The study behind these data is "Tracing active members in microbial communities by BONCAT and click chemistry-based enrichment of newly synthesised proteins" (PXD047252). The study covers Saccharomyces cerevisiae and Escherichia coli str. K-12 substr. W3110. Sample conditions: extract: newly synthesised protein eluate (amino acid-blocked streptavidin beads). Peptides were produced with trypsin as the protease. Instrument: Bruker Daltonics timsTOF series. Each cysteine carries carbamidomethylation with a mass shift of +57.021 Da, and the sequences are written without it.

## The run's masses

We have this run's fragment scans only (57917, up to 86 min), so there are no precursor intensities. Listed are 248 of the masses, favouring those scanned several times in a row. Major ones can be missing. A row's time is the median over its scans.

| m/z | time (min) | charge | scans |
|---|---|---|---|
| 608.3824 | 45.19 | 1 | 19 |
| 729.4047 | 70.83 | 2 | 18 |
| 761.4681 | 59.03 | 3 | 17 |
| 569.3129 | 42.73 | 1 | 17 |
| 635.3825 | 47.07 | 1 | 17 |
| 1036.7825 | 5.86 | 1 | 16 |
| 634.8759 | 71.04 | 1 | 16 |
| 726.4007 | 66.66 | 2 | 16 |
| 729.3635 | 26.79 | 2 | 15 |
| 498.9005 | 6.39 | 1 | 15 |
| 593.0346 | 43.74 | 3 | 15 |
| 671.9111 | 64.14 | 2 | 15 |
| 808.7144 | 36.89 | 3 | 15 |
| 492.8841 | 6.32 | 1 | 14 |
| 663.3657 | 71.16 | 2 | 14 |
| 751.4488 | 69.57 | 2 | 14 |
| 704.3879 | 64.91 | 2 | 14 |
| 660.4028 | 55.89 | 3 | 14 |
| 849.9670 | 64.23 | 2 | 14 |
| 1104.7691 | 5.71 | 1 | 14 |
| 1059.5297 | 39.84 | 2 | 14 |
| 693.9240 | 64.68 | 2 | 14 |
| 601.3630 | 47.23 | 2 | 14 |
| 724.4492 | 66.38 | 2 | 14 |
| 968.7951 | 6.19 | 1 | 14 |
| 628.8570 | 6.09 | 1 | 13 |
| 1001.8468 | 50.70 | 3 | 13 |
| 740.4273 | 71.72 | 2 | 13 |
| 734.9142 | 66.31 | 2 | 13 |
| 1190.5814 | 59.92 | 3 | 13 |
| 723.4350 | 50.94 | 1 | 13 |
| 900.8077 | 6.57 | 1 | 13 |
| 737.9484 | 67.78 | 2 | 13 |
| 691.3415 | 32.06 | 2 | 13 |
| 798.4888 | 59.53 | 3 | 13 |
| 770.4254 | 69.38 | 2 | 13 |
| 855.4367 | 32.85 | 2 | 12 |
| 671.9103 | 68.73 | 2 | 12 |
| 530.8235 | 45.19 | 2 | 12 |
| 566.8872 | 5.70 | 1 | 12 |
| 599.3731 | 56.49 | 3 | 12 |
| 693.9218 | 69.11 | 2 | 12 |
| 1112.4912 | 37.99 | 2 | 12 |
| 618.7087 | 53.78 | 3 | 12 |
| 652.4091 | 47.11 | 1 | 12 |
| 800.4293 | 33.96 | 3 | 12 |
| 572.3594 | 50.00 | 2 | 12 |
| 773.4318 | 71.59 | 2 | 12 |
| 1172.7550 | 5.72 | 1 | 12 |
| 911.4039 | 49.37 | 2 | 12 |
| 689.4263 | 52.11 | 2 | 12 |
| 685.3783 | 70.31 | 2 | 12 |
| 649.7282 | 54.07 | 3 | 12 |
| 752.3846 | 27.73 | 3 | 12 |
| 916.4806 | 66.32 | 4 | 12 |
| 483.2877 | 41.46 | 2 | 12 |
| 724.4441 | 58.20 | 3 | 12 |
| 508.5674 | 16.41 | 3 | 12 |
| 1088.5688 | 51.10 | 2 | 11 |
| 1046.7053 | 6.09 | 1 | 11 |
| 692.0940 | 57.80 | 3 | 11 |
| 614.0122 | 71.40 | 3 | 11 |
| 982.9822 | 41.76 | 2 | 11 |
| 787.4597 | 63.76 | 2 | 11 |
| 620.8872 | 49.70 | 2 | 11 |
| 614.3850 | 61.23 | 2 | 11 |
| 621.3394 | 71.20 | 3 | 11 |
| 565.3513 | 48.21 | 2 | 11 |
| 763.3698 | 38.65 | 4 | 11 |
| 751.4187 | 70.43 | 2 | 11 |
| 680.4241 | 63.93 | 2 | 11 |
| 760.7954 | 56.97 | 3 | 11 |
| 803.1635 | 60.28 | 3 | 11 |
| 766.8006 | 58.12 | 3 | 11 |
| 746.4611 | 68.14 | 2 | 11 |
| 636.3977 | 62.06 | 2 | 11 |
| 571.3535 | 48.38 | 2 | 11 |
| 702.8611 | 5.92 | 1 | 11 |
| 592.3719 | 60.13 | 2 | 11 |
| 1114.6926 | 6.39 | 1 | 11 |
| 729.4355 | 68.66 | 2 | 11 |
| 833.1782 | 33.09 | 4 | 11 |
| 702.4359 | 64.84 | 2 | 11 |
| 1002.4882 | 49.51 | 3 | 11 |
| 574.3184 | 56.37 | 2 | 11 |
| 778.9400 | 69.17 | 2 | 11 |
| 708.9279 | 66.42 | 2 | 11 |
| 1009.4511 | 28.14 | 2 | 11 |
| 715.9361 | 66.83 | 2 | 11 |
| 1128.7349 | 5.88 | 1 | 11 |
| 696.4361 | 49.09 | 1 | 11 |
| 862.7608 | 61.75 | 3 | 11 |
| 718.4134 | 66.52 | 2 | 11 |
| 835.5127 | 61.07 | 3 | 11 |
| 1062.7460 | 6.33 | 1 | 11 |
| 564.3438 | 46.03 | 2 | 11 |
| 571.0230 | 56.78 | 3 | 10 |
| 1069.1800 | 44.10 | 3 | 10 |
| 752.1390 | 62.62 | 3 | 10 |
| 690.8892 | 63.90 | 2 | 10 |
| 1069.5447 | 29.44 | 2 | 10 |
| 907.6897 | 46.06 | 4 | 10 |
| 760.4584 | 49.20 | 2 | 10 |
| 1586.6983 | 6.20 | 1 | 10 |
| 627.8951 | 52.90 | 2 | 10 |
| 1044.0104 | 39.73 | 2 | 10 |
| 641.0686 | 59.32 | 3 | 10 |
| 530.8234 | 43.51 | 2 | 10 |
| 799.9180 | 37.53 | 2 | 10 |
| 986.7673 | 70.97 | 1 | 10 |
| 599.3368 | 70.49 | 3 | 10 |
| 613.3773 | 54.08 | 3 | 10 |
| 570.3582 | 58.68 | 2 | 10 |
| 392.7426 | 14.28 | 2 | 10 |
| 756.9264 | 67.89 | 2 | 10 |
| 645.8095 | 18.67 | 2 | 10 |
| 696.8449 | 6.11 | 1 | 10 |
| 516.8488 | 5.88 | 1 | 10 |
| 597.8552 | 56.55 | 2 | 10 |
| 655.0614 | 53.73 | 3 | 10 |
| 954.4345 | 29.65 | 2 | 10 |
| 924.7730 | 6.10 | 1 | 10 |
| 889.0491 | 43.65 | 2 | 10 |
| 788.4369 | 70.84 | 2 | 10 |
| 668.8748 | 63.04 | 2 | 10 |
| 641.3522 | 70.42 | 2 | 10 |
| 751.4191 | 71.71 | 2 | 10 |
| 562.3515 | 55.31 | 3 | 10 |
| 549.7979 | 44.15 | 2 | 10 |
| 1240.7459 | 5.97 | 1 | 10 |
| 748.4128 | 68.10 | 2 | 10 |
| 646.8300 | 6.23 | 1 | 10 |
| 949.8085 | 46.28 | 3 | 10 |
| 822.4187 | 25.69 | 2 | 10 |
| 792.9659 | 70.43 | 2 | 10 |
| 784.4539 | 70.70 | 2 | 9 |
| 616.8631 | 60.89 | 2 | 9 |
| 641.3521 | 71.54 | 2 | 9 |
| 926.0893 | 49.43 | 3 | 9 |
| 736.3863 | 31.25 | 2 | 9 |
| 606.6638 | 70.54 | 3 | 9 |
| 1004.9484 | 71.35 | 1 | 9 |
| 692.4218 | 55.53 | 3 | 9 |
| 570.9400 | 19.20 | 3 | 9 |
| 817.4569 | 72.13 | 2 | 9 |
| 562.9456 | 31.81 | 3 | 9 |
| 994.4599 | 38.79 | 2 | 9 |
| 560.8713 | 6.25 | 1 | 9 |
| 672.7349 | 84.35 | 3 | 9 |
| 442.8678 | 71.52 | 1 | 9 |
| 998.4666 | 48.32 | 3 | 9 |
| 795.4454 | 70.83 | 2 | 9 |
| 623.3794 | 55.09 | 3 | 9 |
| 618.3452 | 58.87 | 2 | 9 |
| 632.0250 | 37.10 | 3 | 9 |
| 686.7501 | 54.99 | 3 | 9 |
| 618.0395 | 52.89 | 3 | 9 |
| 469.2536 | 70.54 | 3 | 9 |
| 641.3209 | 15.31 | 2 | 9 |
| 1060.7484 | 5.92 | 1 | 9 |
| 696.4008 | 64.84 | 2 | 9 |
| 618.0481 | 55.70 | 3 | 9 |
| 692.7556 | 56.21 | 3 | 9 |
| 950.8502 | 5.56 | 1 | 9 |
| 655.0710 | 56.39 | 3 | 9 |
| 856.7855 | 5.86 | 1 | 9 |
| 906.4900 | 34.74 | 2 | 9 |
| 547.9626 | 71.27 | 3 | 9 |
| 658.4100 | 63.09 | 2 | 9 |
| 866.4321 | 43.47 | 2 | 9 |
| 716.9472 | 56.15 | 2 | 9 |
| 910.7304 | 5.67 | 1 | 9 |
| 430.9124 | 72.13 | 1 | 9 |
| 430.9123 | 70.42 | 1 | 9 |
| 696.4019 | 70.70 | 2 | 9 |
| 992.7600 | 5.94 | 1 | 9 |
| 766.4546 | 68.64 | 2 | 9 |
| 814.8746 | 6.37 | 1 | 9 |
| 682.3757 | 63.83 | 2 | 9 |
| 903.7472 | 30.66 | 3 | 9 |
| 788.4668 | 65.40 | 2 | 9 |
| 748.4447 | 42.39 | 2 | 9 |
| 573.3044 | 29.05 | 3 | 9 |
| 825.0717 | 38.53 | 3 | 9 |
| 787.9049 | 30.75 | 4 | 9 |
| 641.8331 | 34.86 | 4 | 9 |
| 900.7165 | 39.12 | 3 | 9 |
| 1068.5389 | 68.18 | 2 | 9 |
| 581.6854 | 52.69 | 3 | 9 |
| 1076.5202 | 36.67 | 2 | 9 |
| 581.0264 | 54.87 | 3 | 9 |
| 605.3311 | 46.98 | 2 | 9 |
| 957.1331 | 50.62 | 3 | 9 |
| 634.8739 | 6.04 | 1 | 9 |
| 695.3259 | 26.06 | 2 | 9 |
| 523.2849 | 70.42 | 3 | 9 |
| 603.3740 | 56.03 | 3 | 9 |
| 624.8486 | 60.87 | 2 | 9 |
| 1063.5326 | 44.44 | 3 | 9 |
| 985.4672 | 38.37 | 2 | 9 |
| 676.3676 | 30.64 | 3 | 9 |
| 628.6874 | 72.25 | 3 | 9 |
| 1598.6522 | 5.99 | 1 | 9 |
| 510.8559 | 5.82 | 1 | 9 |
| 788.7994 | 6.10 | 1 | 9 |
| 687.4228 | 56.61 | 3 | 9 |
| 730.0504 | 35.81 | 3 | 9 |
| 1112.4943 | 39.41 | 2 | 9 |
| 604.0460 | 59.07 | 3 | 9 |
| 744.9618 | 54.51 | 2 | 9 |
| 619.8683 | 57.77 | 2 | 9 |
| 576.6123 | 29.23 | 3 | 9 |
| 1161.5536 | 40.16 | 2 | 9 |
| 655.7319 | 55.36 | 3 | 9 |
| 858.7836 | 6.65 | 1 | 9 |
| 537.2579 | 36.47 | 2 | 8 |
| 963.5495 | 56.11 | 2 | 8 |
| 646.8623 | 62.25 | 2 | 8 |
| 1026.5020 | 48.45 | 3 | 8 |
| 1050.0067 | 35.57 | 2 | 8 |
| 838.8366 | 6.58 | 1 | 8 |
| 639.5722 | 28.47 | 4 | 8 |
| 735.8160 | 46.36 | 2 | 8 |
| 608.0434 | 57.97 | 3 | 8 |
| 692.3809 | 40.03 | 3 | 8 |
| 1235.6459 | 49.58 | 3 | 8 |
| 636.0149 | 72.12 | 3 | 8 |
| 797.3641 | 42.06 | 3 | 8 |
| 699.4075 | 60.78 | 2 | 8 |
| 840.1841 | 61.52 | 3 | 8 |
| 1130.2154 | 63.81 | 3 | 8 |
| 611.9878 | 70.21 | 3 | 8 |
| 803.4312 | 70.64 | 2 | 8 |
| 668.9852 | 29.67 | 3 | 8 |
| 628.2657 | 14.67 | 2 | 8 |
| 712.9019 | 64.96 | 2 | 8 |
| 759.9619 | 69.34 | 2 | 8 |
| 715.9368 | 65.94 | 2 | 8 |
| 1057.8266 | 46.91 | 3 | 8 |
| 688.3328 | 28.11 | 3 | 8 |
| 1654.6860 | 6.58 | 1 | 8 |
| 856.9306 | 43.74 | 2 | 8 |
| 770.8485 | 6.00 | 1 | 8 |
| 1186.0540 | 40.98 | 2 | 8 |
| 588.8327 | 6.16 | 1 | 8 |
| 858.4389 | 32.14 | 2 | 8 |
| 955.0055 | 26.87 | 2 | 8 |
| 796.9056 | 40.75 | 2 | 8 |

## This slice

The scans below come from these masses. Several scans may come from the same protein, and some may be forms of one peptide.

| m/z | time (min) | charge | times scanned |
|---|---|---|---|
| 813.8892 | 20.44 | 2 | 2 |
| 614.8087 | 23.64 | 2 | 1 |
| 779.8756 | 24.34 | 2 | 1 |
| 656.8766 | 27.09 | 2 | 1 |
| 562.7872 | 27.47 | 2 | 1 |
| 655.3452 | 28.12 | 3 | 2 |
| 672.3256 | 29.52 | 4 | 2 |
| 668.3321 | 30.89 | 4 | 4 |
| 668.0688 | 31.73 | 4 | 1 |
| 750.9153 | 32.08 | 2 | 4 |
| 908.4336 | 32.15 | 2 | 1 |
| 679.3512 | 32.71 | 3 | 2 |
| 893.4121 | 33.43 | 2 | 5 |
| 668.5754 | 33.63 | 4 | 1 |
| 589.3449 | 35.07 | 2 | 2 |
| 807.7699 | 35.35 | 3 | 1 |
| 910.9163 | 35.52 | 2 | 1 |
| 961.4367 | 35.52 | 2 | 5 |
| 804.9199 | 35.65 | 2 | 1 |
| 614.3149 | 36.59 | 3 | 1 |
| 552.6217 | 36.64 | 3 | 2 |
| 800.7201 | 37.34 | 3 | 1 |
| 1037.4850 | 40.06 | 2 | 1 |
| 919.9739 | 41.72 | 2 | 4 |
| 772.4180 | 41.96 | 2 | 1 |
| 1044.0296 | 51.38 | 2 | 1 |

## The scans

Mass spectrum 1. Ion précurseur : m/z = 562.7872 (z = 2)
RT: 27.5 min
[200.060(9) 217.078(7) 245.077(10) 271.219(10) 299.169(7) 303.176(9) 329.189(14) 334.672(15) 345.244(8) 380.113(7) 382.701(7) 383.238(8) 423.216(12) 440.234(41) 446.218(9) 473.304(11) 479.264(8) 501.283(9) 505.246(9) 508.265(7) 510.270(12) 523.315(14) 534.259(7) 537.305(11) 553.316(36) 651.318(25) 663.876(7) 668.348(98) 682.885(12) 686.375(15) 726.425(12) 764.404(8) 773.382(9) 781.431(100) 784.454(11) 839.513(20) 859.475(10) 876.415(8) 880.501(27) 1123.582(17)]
Likeliest peptide: DEVLDIHQR, high, 99%
Peak annotations: 217.078 -> a2, 245.077 -> b2, 303.176 -> y2, 334.672 -> y5^2, 382.701 -> y6-NH3^2, 423.216 -> y3-NH3, 440.234 -> y3, 553.316 -> y4, 651.318 -> y5-NH3, 668.348 -> y5, 764.404 -> y6-NH3, 781.431 -> y6, 880.501 -> y7

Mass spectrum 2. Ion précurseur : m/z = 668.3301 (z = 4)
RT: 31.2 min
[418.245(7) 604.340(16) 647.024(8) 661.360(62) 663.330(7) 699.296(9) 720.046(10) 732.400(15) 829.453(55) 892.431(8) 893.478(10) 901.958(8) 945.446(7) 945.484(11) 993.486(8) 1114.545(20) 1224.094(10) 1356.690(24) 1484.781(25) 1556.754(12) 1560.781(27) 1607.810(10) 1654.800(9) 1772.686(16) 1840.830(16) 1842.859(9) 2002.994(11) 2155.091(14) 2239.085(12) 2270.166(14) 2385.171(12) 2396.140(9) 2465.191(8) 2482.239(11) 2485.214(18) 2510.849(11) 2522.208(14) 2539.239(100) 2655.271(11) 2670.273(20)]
Likeliest peptide: MGPDNGSEVWLKLEGNNPAGSVKDR, high, 98%
Peak annotations: 418.245 -> y3, 604.340 -> y5, 661.360 -> y6, 732.400 -> y7, 829.453 -> y8, 1114.545 -> y11, 1356.690 -> y13, 1484.781 -> y14, 1556.754 -> b14, 2270.166 -> y21, 2385.171 -> y22, 2465.191 -> y23-NH3, 2482.239 -> y23, 2522.208 -> y24-NH3, 2539.239 -> y24

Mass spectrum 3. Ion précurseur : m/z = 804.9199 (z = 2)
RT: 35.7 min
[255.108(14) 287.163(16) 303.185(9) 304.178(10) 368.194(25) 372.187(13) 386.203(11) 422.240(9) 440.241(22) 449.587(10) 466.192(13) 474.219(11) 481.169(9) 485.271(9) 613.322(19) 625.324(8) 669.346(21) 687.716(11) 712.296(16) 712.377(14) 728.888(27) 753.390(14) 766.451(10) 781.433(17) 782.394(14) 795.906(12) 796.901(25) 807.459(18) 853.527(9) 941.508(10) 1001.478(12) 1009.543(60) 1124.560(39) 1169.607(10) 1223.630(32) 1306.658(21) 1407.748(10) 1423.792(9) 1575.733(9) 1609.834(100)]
Likeliest peptide: NASLVDEVLDIHQR, high, 99%
Peak annotations: 255.108 -> b3-H2O, 368.194 -> b4-H2O, 386.203 -> b4, 440.241 -> y3, 485.271 -> b5, 712.377 -> y12^2, 781.433 -> y6, 795.906 -> parent-H2O^2, 941.508 -> b9, 1009.543 -> y8, 1124.560 -> y9, 1169.607 -> b11, 1223.630 -> y10, 1306.658 -> b12

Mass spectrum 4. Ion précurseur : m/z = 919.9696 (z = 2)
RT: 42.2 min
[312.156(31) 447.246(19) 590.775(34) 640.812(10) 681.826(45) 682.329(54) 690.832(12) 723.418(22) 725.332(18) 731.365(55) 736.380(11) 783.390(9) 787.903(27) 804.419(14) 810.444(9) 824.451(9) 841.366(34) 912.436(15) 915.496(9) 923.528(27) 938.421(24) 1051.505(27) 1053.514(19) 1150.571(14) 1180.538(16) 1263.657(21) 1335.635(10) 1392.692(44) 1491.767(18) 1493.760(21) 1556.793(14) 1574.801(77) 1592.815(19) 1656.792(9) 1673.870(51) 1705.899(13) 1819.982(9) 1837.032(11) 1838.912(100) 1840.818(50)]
Likeliest peptide: IVPPSASATNDPLEVTVE, fairly high, 90%
Peak annotations: 447.246 -> y4, 824.451 -> b9, 1053.514 -> b11, 1150.571 -> b12, 1263.657 -> b13, 1392.692 -> b14, 1491.767 -> b15, 1574.801 -> b16-H2O, 1592.815 -> b16, 1673.870 -> b17-H2O

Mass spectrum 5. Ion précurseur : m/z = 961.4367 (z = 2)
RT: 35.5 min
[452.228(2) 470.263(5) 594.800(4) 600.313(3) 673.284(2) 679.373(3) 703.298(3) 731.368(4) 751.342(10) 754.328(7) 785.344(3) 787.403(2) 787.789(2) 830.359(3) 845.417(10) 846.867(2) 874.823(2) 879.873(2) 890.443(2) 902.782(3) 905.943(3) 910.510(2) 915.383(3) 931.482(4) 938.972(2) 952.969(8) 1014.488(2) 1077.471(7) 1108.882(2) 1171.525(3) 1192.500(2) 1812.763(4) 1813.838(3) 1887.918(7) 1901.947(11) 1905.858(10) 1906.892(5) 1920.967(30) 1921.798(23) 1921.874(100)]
Likeliest peptide: LLDQFNNPDNPYAHYT, fairly high, 85%
Peak annotations: 470.263 -> b4, 600.313 -> b5-NH3, 731.368 -> b6, 751.342 -> y6, 845.417 -> b7, 1077.471 -> y9, 1171.525 -> b10, 1921.874 -> parent

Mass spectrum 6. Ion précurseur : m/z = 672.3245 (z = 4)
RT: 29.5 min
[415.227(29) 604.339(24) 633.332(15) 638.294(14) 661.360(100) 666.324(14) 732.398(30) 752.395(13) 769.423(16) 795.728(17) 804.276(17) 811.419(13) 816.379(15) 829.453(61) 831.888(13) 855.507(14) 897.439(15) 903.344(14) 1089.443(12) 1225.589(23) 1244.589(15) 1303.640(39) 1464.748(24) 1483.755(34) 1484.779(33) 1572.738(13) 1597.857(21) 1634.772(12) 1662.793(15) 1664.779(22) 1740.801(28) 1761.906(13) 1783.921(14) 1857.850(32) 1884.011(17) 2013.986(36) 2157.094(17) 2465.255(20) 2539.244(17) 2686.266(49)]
Against scan 2, this peptide measures about 15.98 Da heavier. The peaks in common include that scan's y5, y6, y7, y8, y14 and y24. Shifted by that mass: scan 2's b14 to 1572.738.
Likeliest peptide: M[+15.9949]GPDNGSEVWLKLEGNNPAGSVKDR, fairly high, 90%
Peak annotations: 415.227 -> y8^2, 604.339 -> y5, 661.360 -> y6, 732.398 -> y7, 795.728 -> y22^3, 804.276 -> b8, 829.453 -> y8, 903.344 -> b9, 1089.443 -> b10, 1225.589 -> y12-H2O, 1484.779 -> y14, 1572.738 -> b14, 1597.857 -> y15, 1783.921 -> y16, 1857.850 -> b17, 2539.244 -> y24, 2686.266 -> parent

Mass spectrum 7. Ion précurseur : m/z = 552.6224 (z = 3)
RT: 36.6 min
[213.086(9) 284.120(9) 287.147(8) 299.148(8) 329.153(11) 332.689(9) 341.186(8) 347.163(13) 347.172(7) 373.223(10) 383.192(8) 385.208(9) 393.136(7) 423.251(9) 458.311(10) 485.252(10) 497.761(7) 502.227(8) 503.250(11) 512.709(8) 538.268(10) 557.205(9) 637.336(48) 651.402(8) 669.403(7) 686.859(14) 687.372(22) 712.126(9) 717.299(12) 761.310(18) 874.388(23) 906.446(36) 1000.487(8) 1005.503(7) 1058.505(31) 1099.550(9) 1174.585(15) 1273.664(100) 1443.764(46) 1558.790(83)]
Likeliest peptide: PDAVVVAIICDRGDR, high, 99%
Peak annotations: 213.086 -> b2, 284.120 -> b3, 329.153 -> y3-H2O, 347.172 -> y3, 383.192 -> b4, 385.208 -> DAVV internal, 485.252 -> y4-H2O, 502.227 -> IICD internal, 538.268 -> y9^2, 637.336 -> y11^2, 686.859 -> y12^2, 761.310 -> y6-NH3, 874.388 -> y7-NH3, 1058.505 -> y9-NH3, 1174.585 -> y10, 1273.664 -> y11, 1443.764 -> y13, 1558.790 -> y14

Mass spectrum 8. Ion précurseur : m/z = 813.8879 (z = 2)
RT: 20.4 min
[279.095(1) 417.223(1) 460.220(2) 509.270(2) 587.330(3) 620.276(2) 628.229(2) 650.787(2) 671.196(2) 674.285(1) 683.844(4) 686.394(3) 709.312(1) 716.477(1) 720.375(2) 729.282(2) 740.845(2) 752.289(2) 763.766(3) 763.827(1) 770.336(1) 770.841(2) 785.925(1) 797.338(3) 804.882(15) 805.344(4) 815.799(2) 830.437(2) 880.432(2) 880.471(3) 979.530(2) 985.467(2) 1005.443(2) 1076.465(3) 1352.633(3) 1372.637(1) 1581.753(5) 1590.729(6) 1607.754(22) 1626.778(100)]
Likeliest peptide: YGFDADKHAAYIQK, medium, 75%; alternatively QMGNSEVGHVNLGAGR selected as M+1, very low, 10%
The fragments do not clearly separate these candidates.
Peak annotations under the best match: 620.276 -> b11^2, 740.845 -> b13^2, 797.338 -> b7, 804.882 -> parent-H2O^2, 830.437 -> y7, 1005.443 -> b9, 1076.465 -> b10, 1352.633 -> b12, 1626.778 -> parent

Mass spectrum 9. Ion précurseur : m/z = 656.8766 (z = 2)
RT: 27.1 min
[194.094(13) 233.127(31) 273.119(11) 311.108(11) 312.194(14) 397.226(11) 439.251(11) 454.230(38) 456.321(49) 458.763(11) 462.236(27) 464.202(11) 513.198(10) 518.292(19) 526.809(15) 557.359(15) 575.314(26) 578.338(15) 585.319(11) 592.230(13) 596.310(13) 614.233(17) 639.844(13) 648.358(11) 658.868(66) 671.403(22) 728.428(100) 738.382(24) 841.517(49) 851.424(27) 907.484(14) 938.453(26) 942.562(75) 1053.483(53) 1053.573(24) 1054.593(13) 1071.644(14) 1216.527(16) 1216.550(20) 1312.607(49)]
Likeliest peptide: LEQTIGNTPLVK, high, 99%
Peak annotations: 273.119 -> GNT internal, 454.230 -> b4-H2O, 456.321 -> y4, 526.809 -> y10-H2O^2, 557.359 -> y5, 585.319 -> b5, 648.358 -> parent-NH3^2, 671.403 -> y6, 728.428 -> y7, 738.382 -> b7-H2O, 841.517 -> y8, 942.562 -> y9, 1053.573 -> y10-NH3

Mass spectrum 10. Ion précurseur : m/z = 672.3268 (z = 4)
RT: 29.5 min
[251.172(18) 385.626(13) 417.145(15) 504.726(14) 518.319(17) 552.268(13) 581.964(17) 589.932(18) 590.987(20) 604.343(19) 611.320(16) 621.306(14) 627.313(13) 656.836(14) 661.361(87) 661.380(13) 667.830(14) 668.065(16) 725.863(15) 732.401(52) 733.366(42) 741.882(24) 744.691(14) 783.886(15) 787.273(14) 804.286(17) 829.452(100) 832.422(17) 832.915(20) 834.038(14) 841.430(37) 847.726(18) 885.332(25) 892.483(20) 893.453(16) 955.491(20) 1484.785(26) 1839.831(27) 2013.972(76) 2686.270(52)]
Same precursor as scan 6 and at about the same time. Recurring here: that scan's b8, y5, y6, y7, y8 and y14.
Likeliest peptide: M[+15.9949]GPDNGSEVWLKLEGNNPAGSVKDR, fairly high, 90%
Peak annotations: 417.145 -> b4, 604.343 -> y5, 661.361 -> y6, 667.830 -> parent-H2O^4, 732.401 -> y7, 804.286 -> b8, 829.452 -> y8, 892.483 -> y16^2, 1484.785 -> y14, 1839.831 -> b17-H2O

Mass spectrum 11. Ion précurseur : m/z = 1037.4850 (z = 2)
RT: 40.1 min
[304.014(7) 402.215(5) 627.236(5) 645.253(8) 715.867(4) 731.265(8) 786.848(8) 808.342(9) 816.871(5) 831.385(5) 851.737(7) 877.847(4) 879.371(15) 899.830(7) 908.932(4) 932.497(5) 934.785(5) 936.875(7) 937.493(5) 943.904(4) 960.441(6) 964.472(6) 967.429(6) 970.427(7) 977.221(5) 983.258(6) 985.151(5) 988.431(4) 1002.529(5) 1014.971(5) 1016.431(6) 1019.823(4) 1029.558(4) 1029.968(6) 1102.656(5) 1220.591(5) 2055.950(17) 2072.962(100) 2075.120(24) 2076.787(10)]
Likeliest peptide: EQGNESPLNIIACENMVR, low, 60%
Peak annotations: 627.236 -> b6-H2O, 645.253 -> b6, 808.342 -> y6, 879.371 -> y7, 908.932 -> y16^2, 964.472 -> y17-NH3^2

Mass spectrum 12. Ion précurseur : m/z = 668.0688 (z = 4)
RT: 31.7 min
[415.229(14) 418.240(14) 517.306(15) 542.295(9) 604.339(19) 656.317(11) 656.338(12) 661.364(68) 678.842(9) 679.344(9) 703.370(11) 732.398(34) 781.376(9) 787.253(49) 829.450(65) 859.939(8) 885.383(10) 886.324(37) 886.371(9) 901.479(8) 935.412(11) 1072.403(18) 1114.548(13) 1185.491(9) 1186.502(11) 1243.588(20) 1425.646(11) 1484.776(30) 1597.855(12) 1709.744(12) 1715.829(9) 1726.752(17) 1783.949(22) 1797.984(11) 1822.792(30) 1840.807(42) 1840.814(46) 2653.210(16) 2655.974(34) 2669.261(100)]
Relative to scan 6, the neutral mass is about 17.02 Da lighter. Shared peaks include that scan's y5, y6, y7, y8, y8^2, y14, y15 and y16. Shifted by that mass: scan 6's b8 to 787.253, b9 to 886.324, b10 to 1072.403, b17 to 1840.814.
Likeliest peptide: M[+15.9949]GPDN[-17.0265]GSEVWLKLEGNNPAGSVKDR, medium, 65%
Peak annotations: 415.229 -> y8^2, 418.240 -> y3, 517.306 -> y4, 604.339 -> y5, 661.364 -> y6, 678.842 -> y13^2, 679.344 -> y13^2+i, 732.398 -> y7, 787.253 -> b8, 829.450 -> y8, 886.324 -> b9, 1072.403 -> b10, 1114.548 -> y11, 1185.491 -> b11, 1186.502 -> b11+i, 1243.588 -> y12, 1484.776 -> y14, 1597.855 -> y15, 1709.744 -> b16-NH3, 1726.752 -> b16, 1783.949 -> y16, 1822.792 -> b17-H2O, 1840.814 -> b17, 2669.261 -> parent

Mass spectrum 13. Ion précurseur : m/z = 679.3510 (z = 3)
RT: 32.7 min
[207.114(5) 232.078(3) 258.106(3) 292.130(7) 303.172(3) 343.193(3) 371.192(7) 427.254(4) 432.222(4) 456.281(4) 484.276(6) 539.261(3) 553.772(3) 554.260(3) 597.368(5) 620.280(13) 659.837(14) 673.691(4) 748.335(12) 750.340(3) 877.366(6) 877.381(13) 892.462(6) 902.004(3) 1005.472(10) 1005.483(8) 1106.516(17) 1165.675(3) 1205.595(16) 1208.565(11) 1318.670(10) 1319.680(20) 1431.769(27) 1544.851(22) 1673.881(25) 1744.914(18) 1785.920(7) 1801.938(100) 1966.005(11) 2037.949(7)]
Likeliest peptide: AYGAELILVTKEQGMEGAR, high, 99%
Peak annotations: 207.114 -> a2, 258.106 -> EQ internal, 292.130 -> b3, 303.172 -> y3, 371.192 -> GAEL internal, 427.254 -> AELI internal, 432.222 -> y4, 553.772 -> y10^2, 620.280 -> y6, 659.837 -> y12^2, 673.691 -> parent-NH3^3, 748.335 -> y7, 877.381 -> y8, 892.462 -> y17-H2O^2, 1005.483 -> y9, 1106.516 -> y10, 1205.595 -> y11, 1318.670 -> y12, 1431.769 -> y13, 1544.851 -> y14, 1673.881 -> y15, 1744.914 -> y16, 1801.938 -> y17

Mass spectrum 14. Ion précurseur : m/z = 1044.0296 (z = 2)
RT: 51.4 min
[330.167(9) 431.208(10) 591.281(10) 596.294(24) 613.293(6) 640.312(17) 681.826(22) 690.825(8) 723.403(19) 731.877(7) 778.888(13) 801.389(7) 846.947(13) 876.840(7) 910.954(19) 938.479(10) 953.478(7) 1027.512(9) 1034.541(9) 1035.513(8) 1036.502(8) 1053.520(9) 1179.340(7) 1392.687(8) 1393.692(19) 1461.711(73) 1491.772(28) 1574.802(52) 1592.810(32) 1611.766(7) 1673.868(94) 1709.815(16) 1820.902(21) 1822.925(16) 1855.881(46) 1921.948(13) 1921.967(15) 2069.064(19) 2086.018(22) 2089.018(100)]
Compared with scan 4, this peptide measures about 248.12 Da heavier. The peaks in common include that scan's b11, b14, b15 and b16.
Likeliest peptide: IVPPSASATNDPLEVTVETF, fairly high, 90%
Peak annotations: 330.167 -> EVT internal, 596.294 -> y5, 723.403 -> b8, 938.479 -> b10, 1034.541 -> y9, 1035.513 -> parent-NH3^2, 1036.502 -> b11-NH3, 1053.520 -> b11, 1392.687 -> b14, 1491.772 -> b15, 1574.802 -> b16-H2O, 1592.810 -> b16, 1673.868 -> b17-H2O, 1820.902 -> b18, 1921.967 -> b19

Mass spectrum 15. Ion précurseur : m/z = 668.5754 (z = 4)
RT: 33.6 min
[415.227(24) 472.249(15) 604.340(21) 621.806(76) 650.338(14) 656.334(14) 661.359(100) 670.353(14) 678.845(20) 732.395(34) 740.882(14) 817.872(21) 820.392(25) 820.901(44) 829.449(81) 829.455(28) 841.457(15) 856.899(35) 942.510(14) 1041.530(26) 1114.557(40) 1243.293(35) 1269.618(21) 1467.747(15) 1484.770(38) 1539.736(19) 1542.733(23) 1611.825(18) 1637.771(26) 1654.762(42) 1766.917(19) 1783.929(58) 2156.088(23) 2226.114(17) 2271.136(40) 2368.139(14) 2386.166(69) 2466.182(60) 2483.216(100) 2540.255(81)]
Compared with scan 2, this peptide measures about 0.98 Da heavier. Shared peaks include scan 2's y5, y6, y7, y8, y11 and y14. Shifted by that mass: scan 2's y21 to 2271.136, y22 to 2386.166, y23 to 2483.216, y24 to 2540.255.
Likeliest peptide: MGPDN[+0.9840]GSEVWLKLEGNNPAGSVKDR, low, 60%; alternatively MGPDNGSEVWLKLEGNNPAGSVKDR selected as M+1, very low, 20%
The extra dalton could be deamidation or an isotope peak.
Peak annotations under the best match: 415.227 -> y8^2, 472.249 -> y9^2, 604.340 -> y5, 661.359 -> y6, 678.845 -> y13^2, 732.395 -> y7, 829.455 -> y8, 1041.530 -> y19-NH3^2, 1114.557 -> y11, 1467.747 -> y14-NH3, 1484.770 -> y14, 1539.736 -> b14-H2O, 1766.917 -> y16-NH3, 1783.929 -> y16, 2156.088 -> y20, 2271.136 -> y21, 2368.139 -> y22-H2O, 2386.166 -> y22, 2466.182 -> y23-NH3, 2483.216 -> y23, 2540.255 -> y24

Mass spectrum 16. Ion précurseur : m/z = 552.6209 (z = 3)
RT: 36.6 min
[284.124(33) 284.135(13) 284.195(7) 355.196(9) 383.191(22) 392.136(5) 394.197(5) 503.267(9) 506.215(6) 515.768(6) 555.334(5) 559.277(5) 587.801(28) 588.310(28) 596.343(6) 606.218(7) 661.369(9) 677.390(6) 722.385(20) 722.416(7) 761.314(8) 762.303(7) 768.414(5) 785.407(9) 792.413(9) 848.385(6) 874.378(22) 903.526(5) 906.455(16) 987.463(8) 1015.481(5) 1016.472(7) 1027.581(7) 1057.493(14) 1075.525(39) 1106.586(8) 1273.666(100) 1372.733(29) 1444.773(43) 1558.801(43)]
The same precursor as scan 7 and at about the same time. Recurring here: that scan's b3, b4, y11 and y14.
Likeliest peptide: PDAVVVAIICDRGDR, high, 99%
Peak annotations: 284.124 -> b3, 284.195 -> VAI internal, 355.196 -> a4, 383.191 -> b4, 503.267 -> y4, 587.801 -> y10^2, 722.385 -> y13^2, 874.378 -> y7-NH3, 987.463 -> y8-NH3, 1075.525 -> y9, 1273.666 -> y11, 1372.733 -> y12, 1558.801 -> y14

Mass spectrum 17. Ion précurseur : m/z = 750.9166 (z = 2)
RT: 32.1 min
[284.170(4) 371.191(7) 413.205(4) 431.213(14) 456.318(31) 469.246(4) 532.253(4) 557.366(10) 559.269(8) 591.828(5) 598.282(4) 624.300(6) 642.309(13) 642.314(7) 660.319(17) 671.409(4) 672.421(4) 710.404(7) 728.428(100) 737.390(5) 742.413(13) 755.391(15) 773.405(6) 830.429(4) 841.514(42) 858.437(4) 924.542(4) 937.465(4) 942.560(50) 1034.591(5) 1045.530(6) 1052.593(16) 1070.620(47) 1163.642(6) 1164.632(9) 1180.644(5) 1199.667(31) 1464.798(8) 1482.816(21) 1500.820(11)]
Against scan 9, the neutral mass is about 188.08 Da heavier. Shared peaks include scan 9's y4, y5, y6, y7, y8 and y9. Moved by the same mass: that scan's b5 to 773.405 (b7 here).
Likeliest peptide: STLEQTIGNTPLVK, high, 99%
Peak annotations: 371.191 -> LEQ internal, 413.205 -> b4-H2O, 431.213 -> b4, 456.318 -> y4, 557.366 -> y5, 559.269 -> b5, 591.828 -> y11-NH3^2, 642.309 -> b6-H2O, 660.319 -> b6, 671.409 -> y6, 728.428 -> y7, 755.391 -> b7-H2O, 773.405 -> b7, 830.429 -> b8, 841.514 -> y8, 924.542 -> y9-H2O, 942.560 -> y9, 1070.620 -> y10, 1199.667 -> y11, 1500.820 -> parent

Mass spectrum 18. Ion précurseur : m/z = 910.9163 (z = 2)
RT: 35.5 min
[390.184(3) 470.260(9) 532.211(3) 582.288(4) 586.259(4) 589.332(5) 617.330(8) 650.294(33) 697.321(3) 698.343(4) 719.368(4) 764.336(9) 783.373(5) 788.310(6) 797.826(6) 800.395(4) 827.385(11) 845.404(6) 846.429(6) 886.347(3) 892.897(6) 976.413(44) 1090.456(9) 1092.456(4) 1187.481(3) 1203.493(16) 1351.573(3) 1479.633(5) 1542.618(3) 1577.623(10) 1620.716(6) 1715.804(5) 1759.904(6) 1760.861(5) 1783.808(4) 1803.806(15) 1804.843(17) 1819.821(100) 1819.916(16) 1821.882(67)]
Compared with scan 5, the neutral mass is about 101.04 Da lighter. Shared peaks include scan 5's b4 and b7. Moved by the same mass: scan 5's y6 to 650.294 (y5 here), y9 to 976.413 (y8 here).
Likeliest peptide: LLDQFNNPDNPYAHY, high, 99%
Peak annotations: 390.184 -> y3, 470.260 -> b4, 589.332 -> a5, 617.330 -> b5, 650.294 -> y5, 764.336 -> y6, 797.826 -> y13^2, 845.404 -> b7, 976.413 -> y8, 1090.456 -> y9, 1187.481 -> y10-NH3, 1351.573 -> y11, 1479.633 -> y12, 1577.623 -> y13-NH3

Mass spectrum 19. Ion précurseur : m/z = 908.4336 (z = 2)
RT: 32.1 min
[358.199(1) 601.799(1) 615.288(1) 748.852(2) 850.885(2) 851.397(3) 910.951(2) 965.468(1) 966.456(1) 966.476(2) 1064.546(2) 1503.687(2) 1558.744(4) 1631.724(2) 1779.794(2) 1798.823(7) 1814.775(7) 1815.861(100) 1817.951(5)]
Likeliest peptide: AWVEEHVGFVDSAVDR, fairly high, 90%
Peak annotations: 615.288 -> b5, 851.397 -> b7, 965.468 -> y9, 1064.546 -> y10, 1558.744 -> y14, 1815.861 -> parent

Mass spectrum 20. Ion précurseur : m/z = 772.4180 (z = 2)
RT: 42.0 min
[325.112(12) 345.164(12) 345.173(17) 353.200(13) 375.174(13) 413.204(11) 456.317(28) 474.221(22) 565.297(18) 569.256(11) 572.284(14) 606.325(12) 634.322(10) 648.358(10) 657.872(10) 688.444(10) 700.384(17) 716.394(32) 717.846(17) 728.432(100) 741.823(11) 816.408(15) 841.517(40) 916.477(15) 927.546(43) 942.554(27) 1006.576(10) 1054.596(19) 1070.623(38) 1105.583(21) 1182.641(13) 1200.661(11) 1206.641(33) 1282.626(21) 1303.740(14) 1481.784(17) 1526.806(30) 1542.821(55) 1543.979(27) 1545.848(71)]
Likeliest peptide: [+43.0058]-STLEQTIGNTPLVK, very low, 35%
Peak annotations: 345.173 -> b3, 456.317 -> y4, 474.221 -> b4, 648.358 -> y12-NH3^2, 728.432 -> y7, 816.408 -> b7, 841.517 -> y8, 942.554 -> y9, 1070.623 -> y10, 1182.641 -> y11-NH3

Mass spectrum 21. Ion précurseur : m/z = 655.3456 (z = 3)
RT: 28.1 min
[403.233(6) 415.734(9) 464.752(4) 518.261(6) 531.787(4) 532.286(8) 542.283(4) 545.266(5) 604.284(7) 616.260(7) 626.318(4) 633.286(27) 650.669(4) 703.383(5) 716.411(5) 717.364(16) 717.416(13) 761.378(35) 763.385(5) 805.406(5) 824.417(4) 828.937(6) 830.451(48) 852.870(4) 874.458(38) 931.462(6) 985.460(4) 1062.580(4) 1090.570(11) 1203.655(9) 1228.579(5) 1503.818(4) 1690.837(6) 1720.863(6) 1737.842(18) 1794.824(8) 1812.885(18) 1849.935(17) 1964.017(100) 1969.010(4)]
Likeliest peptide: ILGRFENPYLKDDVER, high, 99%
Peak annotations: 403.233 -> y3, 415.734 -> b7^2, 518.261 -> y4, 616.260 -> y5-NH3, 633.286 -> y5, 716.411 -> b6, 761.378 -> y6, 830.451 -> b7, 874.458 -> y7, 1062.580 -> a9, 1090.570 -> b9, 1203.655 -> b10, 1720.863 -> y14-NH3, 1737.842 -> y14, 1964.017 -> parent

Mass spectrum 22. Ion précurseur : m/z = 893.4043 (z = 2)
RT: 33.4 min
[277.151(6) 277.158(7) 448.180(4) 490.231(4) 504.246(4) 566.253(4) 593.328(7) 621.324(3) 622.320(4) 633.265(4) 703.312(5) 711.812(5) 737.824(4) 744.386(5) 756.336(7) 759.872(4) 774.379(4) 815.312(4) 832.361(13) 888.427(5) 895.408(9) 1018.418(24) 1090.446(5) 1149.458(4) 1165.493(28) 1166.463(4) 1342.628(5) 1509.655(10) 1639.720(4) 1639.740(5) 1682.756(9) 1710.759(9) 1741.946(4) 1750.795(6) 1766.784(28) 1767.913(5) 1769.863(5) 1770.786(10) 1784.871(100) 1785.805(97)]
Likeliest peptide: YLSTGVFGEEHFSQGAG, high, 99%
Peak annotations: 277.158 -> b2, 504.246 -> b5-H2O, 566.253 -> y6, 593.328 -> a6, 621.324 -> b6, 703.312 -> y7, 711.812 -> y14^2, 832.361 -> y8, 1018.418 -> y10, 1165.493 -> y11, 1509.655 -> y15, 1639.740 -> b15, 1710.759 -> b16, 1785.805 -> parent

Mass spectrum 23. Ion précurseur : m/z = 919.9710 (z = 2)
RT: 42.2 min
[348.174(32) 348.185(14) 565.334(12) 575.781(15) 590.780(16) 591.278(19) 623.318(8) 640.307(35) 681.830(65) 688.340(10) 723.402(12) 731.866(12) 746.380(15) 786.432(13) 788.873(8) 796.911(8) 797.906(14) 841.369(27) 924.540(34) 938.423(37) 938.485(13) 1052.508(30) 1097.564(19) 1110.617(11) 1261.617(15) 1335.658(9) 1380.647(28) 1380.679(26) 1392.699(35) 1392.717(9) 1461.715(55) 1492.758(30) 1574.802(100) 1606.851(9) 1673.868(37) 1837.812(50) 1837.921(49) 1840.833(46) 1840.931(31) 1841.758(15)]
Against scan 14, the neutral mass is about 248.12 Da lighter. Recurring here: that scan's b8, b10 and b14. Shifted by that mass: that scan's y5 to 348.174 (y3 here), y9 to 786.432 (y7 here).
Likeliest peptide: IVPPSASATNDPLEVTVE, fairly high, 90%
Peak annotations: 348.174 -> y3, 565.334 -> b6, 723.402 -> b8, 786.432 -> y7, 938.485 -> b10, 1392.699 -> b14, 1574.802 -> b16-H2O, 1673.868 -> b17-H2O

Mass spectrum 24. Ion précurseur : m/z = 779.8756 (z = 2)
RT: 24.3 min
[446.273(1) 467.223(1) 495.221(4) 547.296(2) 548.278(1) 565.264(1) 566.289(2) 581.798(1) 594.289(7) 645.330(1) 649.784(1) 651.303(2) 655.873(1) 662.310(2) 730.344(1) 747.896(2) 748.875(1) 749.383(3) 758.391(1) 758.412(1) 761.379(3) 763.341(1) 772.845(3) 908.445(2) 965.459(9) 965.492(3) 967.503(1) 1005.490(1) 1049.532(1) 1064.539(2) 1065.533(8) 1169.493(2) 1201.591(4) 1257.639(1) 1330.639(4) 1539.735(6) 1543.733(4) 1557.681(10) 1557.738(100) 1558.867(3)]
Against scan 19, the neutral mass is about 257.12 Da lighter. The peaks in common include that scan's y9 and y10. Moved by the same mass: scan 19's b7 to 594.289 (b5 here).
Likeliest peptide: VEEHVGFVDSAVDR, high, 99%
Peak annotations: 467.223 -> a4, 495.221 -> b4, 594.289 -> b5, 651.303 -> b6, 662.310 -> y6, 730.344 -> y13^2, 761.379 -> y7, 908.445 -> y8, 965.459 -> y9, 1064.539 -> y10, 1201.591 -> y11, 1330.639 -> y12

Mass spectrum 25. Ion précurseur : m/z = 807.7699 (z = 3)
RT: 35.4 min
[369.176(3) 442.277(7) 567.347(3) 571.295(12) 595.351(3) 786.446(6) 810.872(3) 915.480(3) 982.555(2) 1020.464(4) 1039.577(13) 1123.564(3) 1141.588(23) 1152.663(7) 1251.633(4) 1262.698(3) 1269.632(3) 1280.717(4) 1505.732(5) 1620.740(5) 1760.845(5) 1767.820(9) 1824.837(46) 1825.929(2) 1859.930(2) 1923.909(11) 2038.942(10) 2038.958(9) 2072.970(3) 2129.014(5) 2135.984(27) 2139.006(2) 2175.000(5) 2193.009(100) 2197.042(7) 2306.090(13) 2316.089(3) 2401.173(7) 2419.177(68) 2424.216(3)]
Likeliest peptide: EQSKPVTIVGLQPEEGSSIPGIR, fairly high, 90%
Peak annotations: 442.277 -> y4, 571.295 -> y11^2, 786.446 -> y8, 915.480 -> y9, 982.555 -> b9, 1039.577 -> b10, 1123.564 -> y11-H2O, 1141.588 -> y11, 1152.663 -> b11, 1251.633 -> y12-H2O, 1262.698 -> b12-H2O, 1269.632 -> y12, 1280.717 -> b12
Apparently also in the isolation window: LLGPDVGFDSINDRPM[+15.9949]AEELSK (3+), giving 1505.732 -> y13, 1620.740 -> y14, 1767.820 -> y15, 1824.837 -> y16, 1923.909 -> y17, 2038.942 -> y18, 2135.984 -> y19, 2193.009 -> y20, 2306.090 -> y21

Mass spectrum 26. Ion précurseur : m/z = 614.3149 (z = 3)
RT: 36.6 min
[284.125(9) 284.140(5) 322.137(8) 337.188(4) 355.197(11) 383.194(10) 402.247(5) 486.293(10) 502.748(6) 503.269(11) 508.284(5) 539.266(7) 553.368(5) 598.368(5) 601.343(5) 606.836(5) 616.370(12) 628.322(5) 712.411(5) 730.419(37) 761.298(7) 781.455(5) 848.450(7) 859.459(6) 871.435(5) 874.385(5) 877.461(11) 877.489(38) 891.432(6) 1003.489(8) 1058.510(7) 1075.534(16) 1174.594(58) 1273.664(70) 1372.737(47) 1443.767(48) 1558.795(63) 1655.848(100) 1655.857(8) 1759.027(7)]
Relative to scan 7, this peptide measures about 185.08 Da heavier. The peaks in common include that scan's y10, y11, y13 and y14.
Likeliest peptide: ANPDAVVVAIICDRGDR, high, 99%
Peak annotations: 284.125 -> PDA internal, 383.194 -> PDAV internal, 502.748 -> y8^2, 503.269 -> y4, 628.322 -> y11-H2O^2, 761.298 -> y6-NH3, 874.385 -> y7-NH3, 1058.510 -> y9-NH3, 1075.534 -> y9, 1174.594 -> y10, 1273.664 -> y11, 1372.737 -> y12, 1443.767 -> y13, 1558.795 -> y14, 1655.857 -> y15

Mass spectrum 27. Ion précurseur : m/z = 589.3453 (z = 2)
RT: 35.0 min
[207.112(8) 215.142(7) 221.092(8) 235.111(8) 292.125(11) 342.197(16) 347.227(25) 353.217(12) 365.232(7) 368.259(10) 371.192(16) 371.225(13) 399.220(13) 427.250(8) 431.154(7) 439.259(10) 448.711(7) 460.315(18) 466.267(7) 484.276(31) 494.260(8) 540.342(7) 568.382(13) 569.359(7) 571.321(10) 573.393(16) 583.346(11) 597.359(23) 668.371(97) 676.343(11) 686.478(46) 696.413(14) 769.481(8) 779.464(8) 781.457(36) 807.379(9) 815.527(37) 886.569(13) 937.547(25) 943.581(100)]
Against scan 13, this peptide measures about 858.36 Da lighter. Shared peaks include that scan's b3. Moved by the same mass: that scan's y12 to 460.315 (y4 here), y15 to 815.527 (y7 here), y16 to 886.569 (y8 here), y17 to 943.581 (y9 here).
Likeliest peptide: AYGAELILVTK, high, 99%
Peak annotations: 207.112 -> a2, 235.111 -> b2, 292.125 -> b3, 347.227 -> y3, 371.192 -> GAEL internal, 460.315 -> y4, 573.393 -> y5, 686.478 -> y6, 815.527 -> y7, 886.569 -> y8, 943.581 -> y9
Apparently also in the isolation window: EIGVIPGPLER (2+), giving 399.220 -> b4, 571.321 -> y5, 668.371 -> y6, 781.457 -> y7, 937.547 -> y9

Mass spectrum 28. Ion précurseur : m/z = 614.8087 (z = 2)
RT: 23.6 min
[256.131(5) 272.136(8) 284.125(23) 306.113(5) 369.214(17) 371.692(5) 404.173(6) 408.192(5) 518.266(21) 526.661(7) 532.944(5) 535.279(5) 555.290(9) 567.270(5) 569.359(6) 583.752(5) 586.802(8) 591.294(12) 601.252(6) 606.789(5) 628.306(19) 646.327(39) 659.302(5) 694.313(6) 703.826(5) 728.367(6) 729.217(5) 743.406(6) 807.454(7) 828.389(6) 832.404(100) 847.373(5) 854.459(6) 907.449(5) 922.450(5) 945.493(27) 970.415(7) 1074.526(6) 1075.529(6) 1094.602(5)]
Likeliest peptide: GPEIWQQTGGR, high, 99%
Peak annotations: 256.131 -> a3, 272.136 -> y3-NH3, 284.125 -> b3, 408.192 -> y7-NH3^2, 518.266 -> y5, 628.306 -> y6-H2O, 646.327 -> y6, 694.313 -> b6-NH3, 832.404 -> y7, 922.450 -> b8-H2O, 945.493 -> y8, 1074.526 -> y9, 1075.529 -> y9+i

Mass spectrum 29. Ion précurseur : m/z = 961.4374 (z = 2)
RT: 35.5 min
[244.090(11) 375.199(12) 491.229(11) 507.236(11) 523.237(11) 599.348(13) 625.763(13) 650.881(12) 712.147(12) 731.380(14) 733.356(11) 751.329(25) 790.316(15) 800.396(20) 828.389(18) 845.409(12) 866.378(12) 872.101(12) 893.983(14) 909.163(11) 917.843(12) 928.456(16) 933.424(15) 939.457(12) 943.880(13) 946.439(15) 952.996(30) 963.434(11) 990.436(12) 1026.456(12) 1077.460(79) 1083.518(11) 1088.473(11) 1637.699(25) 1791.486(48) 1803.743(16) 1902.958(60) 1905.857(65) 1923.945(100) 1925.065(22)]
Same precursor as scan 5 and at about the same time. The peaks in common include that scan's b6, b7, y6 and y9.
Likeliest peptide: LLDQFNNPDNPYAHYT, medium, 80%
Peak annotations: 491.229 -> y4, 731.380 -> b6, 751.329 -> y6, 828.389 -> b7-NH3, 845.409 -> b7, 1077.460 -> y9

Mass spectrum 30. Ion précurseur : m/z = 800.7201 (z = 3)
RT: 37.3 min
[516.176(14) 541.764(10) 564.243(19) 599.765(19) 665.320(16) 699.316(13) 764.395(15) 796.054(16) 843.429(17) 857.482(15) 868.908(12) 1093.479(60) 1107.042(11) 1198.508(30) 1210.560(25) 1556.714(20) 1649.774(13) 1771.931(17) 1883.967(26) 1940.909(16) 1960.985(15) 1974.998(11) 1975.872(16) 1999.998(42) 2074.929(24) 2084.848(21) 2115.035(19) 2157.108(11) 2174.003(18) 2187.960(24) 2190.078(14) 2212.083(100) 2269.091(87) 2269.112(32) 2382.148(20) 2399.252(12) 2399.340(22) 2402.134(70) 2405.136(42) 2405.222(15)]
Compared with scan 2, this peptide measures about 270.15 Da lighter. Moved by the same mass: scan 2's y21 to 1999.998 (y19 here), y22 to 2115.035 (y20 here), y23 to 2212.083 (y21 here), y24 to 2269.112 (y22 here).
Likeliest peptide: MGPDN[+0.9840]GSEVWLKLEGNNPAGSVK, low, 60%
Peak annotations: 516.176 -> b5, 843.429 -> y9, 1999.998 -> y19, 2115.035 -> y20, 2212.083 -> y21, 2269.112 -> y22

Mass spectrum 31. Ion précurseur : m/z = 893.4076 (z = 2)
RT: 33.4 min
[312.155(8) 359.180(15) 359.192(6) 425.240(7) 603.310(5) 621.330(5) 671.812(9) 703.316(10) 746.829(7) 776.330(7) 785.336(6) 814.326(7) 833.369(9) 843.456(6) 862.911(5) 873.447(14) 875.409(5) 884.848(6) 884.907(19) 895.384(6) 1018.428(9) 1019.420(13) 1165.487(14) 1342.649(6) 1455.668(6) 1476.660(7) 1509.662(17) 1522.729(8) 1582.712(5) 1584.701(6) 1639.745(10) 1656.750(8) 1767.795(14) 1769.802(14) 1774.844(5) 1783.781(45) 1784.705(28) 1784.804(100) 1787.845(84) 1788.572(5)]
Same precursor as scan 22 and at about the same time. Recurring here: that scan's b6, b15, y7, y10, y11 and y15.
Likeliest peptide: YLSTGVFGEEHFSQGAG, fairly high, 90%
Peak annotations: 603.310 -> b6-H2O, 621.330 -> b6, 703.316 -> y7, 746.829 -> y15-NH3^2, 884.907 -> parent-NH3^2, 1018.428 -> y10, 1165.487 -> y11, 1509.662 -> y15, 1582.712 -> b14, 1639.745 -> b15

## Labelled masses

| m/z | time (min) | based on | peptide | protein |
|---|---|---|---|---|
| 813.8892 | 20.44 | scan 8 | YGFDADKHAAYIQK (uncertain) | mtlD, if the peptide is right |
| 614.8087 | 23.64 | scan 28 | GPEIWQQTGGR | cysM |
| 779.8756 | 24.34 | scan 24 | VEEHVGFVDSAVDR | mtlD |
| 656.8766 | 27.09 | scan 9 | LEQTIGNTPLVK | cysM |
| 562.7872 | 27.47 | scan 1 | DEVLDIHQR | cysM |
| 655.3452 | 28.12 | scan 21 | ILGRFENPYLKDDVER | mtlD |
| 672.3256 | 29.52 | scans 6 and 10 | M[+15.9949]GPDNGSEVWLKLEGNNPAGSVKDR | cysM |
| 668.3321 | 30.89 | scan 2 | MGPDNGSEVWLKLEGNNPAGSVKDR | cysM |
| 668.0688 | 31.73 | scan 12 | M[+15.9949]GPDN[-17.0265]GSEVWLKLEGNNPAGSVKDR (uncertain) | cysM, if the peptide is right |
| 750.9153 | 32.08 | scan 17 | STLEQTIGNTPLVK | cysM |
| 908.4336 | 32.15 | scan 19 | AWVEEHVGFVDSAVDR | mtlD |
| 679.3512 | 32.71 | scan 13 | AYGAELILVTKEQGMEGAR | cysM |
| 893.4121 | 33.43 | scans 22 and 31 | YLSTGVFGEEHFSQGAG | cysM |
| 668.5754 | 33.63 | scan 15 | MGPDN[+0.9840]GSEVWLKLEGNNPAGSVKDR (uncertain) | cysM, if the peptide is right |
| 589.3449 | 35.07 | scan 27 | AYGAELILVTK | cysM |
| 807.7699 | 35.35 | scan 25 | EQSKPVTIVGLQPEEGSSIPGIR | cysM |
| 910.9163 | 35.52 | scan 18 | LLDQFNNPDNPYAHY | cysM |
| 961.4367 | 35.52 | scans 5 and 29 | LLDQFNNPDNPYAHYT | cysM |
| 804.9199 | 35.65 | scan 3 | NASLVDEVLDIHQR | cysM |
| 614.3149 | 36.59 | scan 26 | ANPDAVVVAIICDRGDR | cysM |
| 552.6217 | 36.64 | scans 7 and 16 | PDAVVVAIICDRGDR | cysM |
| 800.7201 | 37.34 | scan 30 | MGPDN[+0.9840]GSEVWLKLEGNNPAGSVK (uncertain) | cysM, if the peptide is right |
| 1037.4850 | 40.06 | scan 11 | EQGNESPLNIIACENMVR (uncertain) | mtlD, if the peptide is right |
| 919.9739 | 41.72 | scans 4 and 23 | IVPPSASATNDPLEVTVE | mtlD |
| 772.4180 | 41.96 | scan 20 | [+43.0058]-STLEQTIGNTPLVK (only a guess) | cysM, if the peptide is right |
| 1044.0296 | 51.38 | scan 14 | IVPPSASATNDPLEVTVETF | mtlD |

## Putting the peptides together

- Scans 1, 2, 3, 5, 6, 7, 9, 10, 13, 16, 17, 18, 22, 25, 26, 27, 28 and 31: 14 peptides of Cysteine synthase B (cysM, P16703). These scans cover residues 2-15, 19-43, 105-123, 137-152, 155-165, 188-210, 222-235 and 269-302 of its 303 residues. Scans 12, 15, 20, 29 and 30 may belong here too.
- Scans 4, 14, 19, 21, 23 and 24: 5 peptides of Mannitol-1-phosphate 5-dehydrogenase (mtlD, Q8XDG9). These scans cover residues 144-179 and 277-292 of its 382 residues. Scans 8 and 11 may belong here too.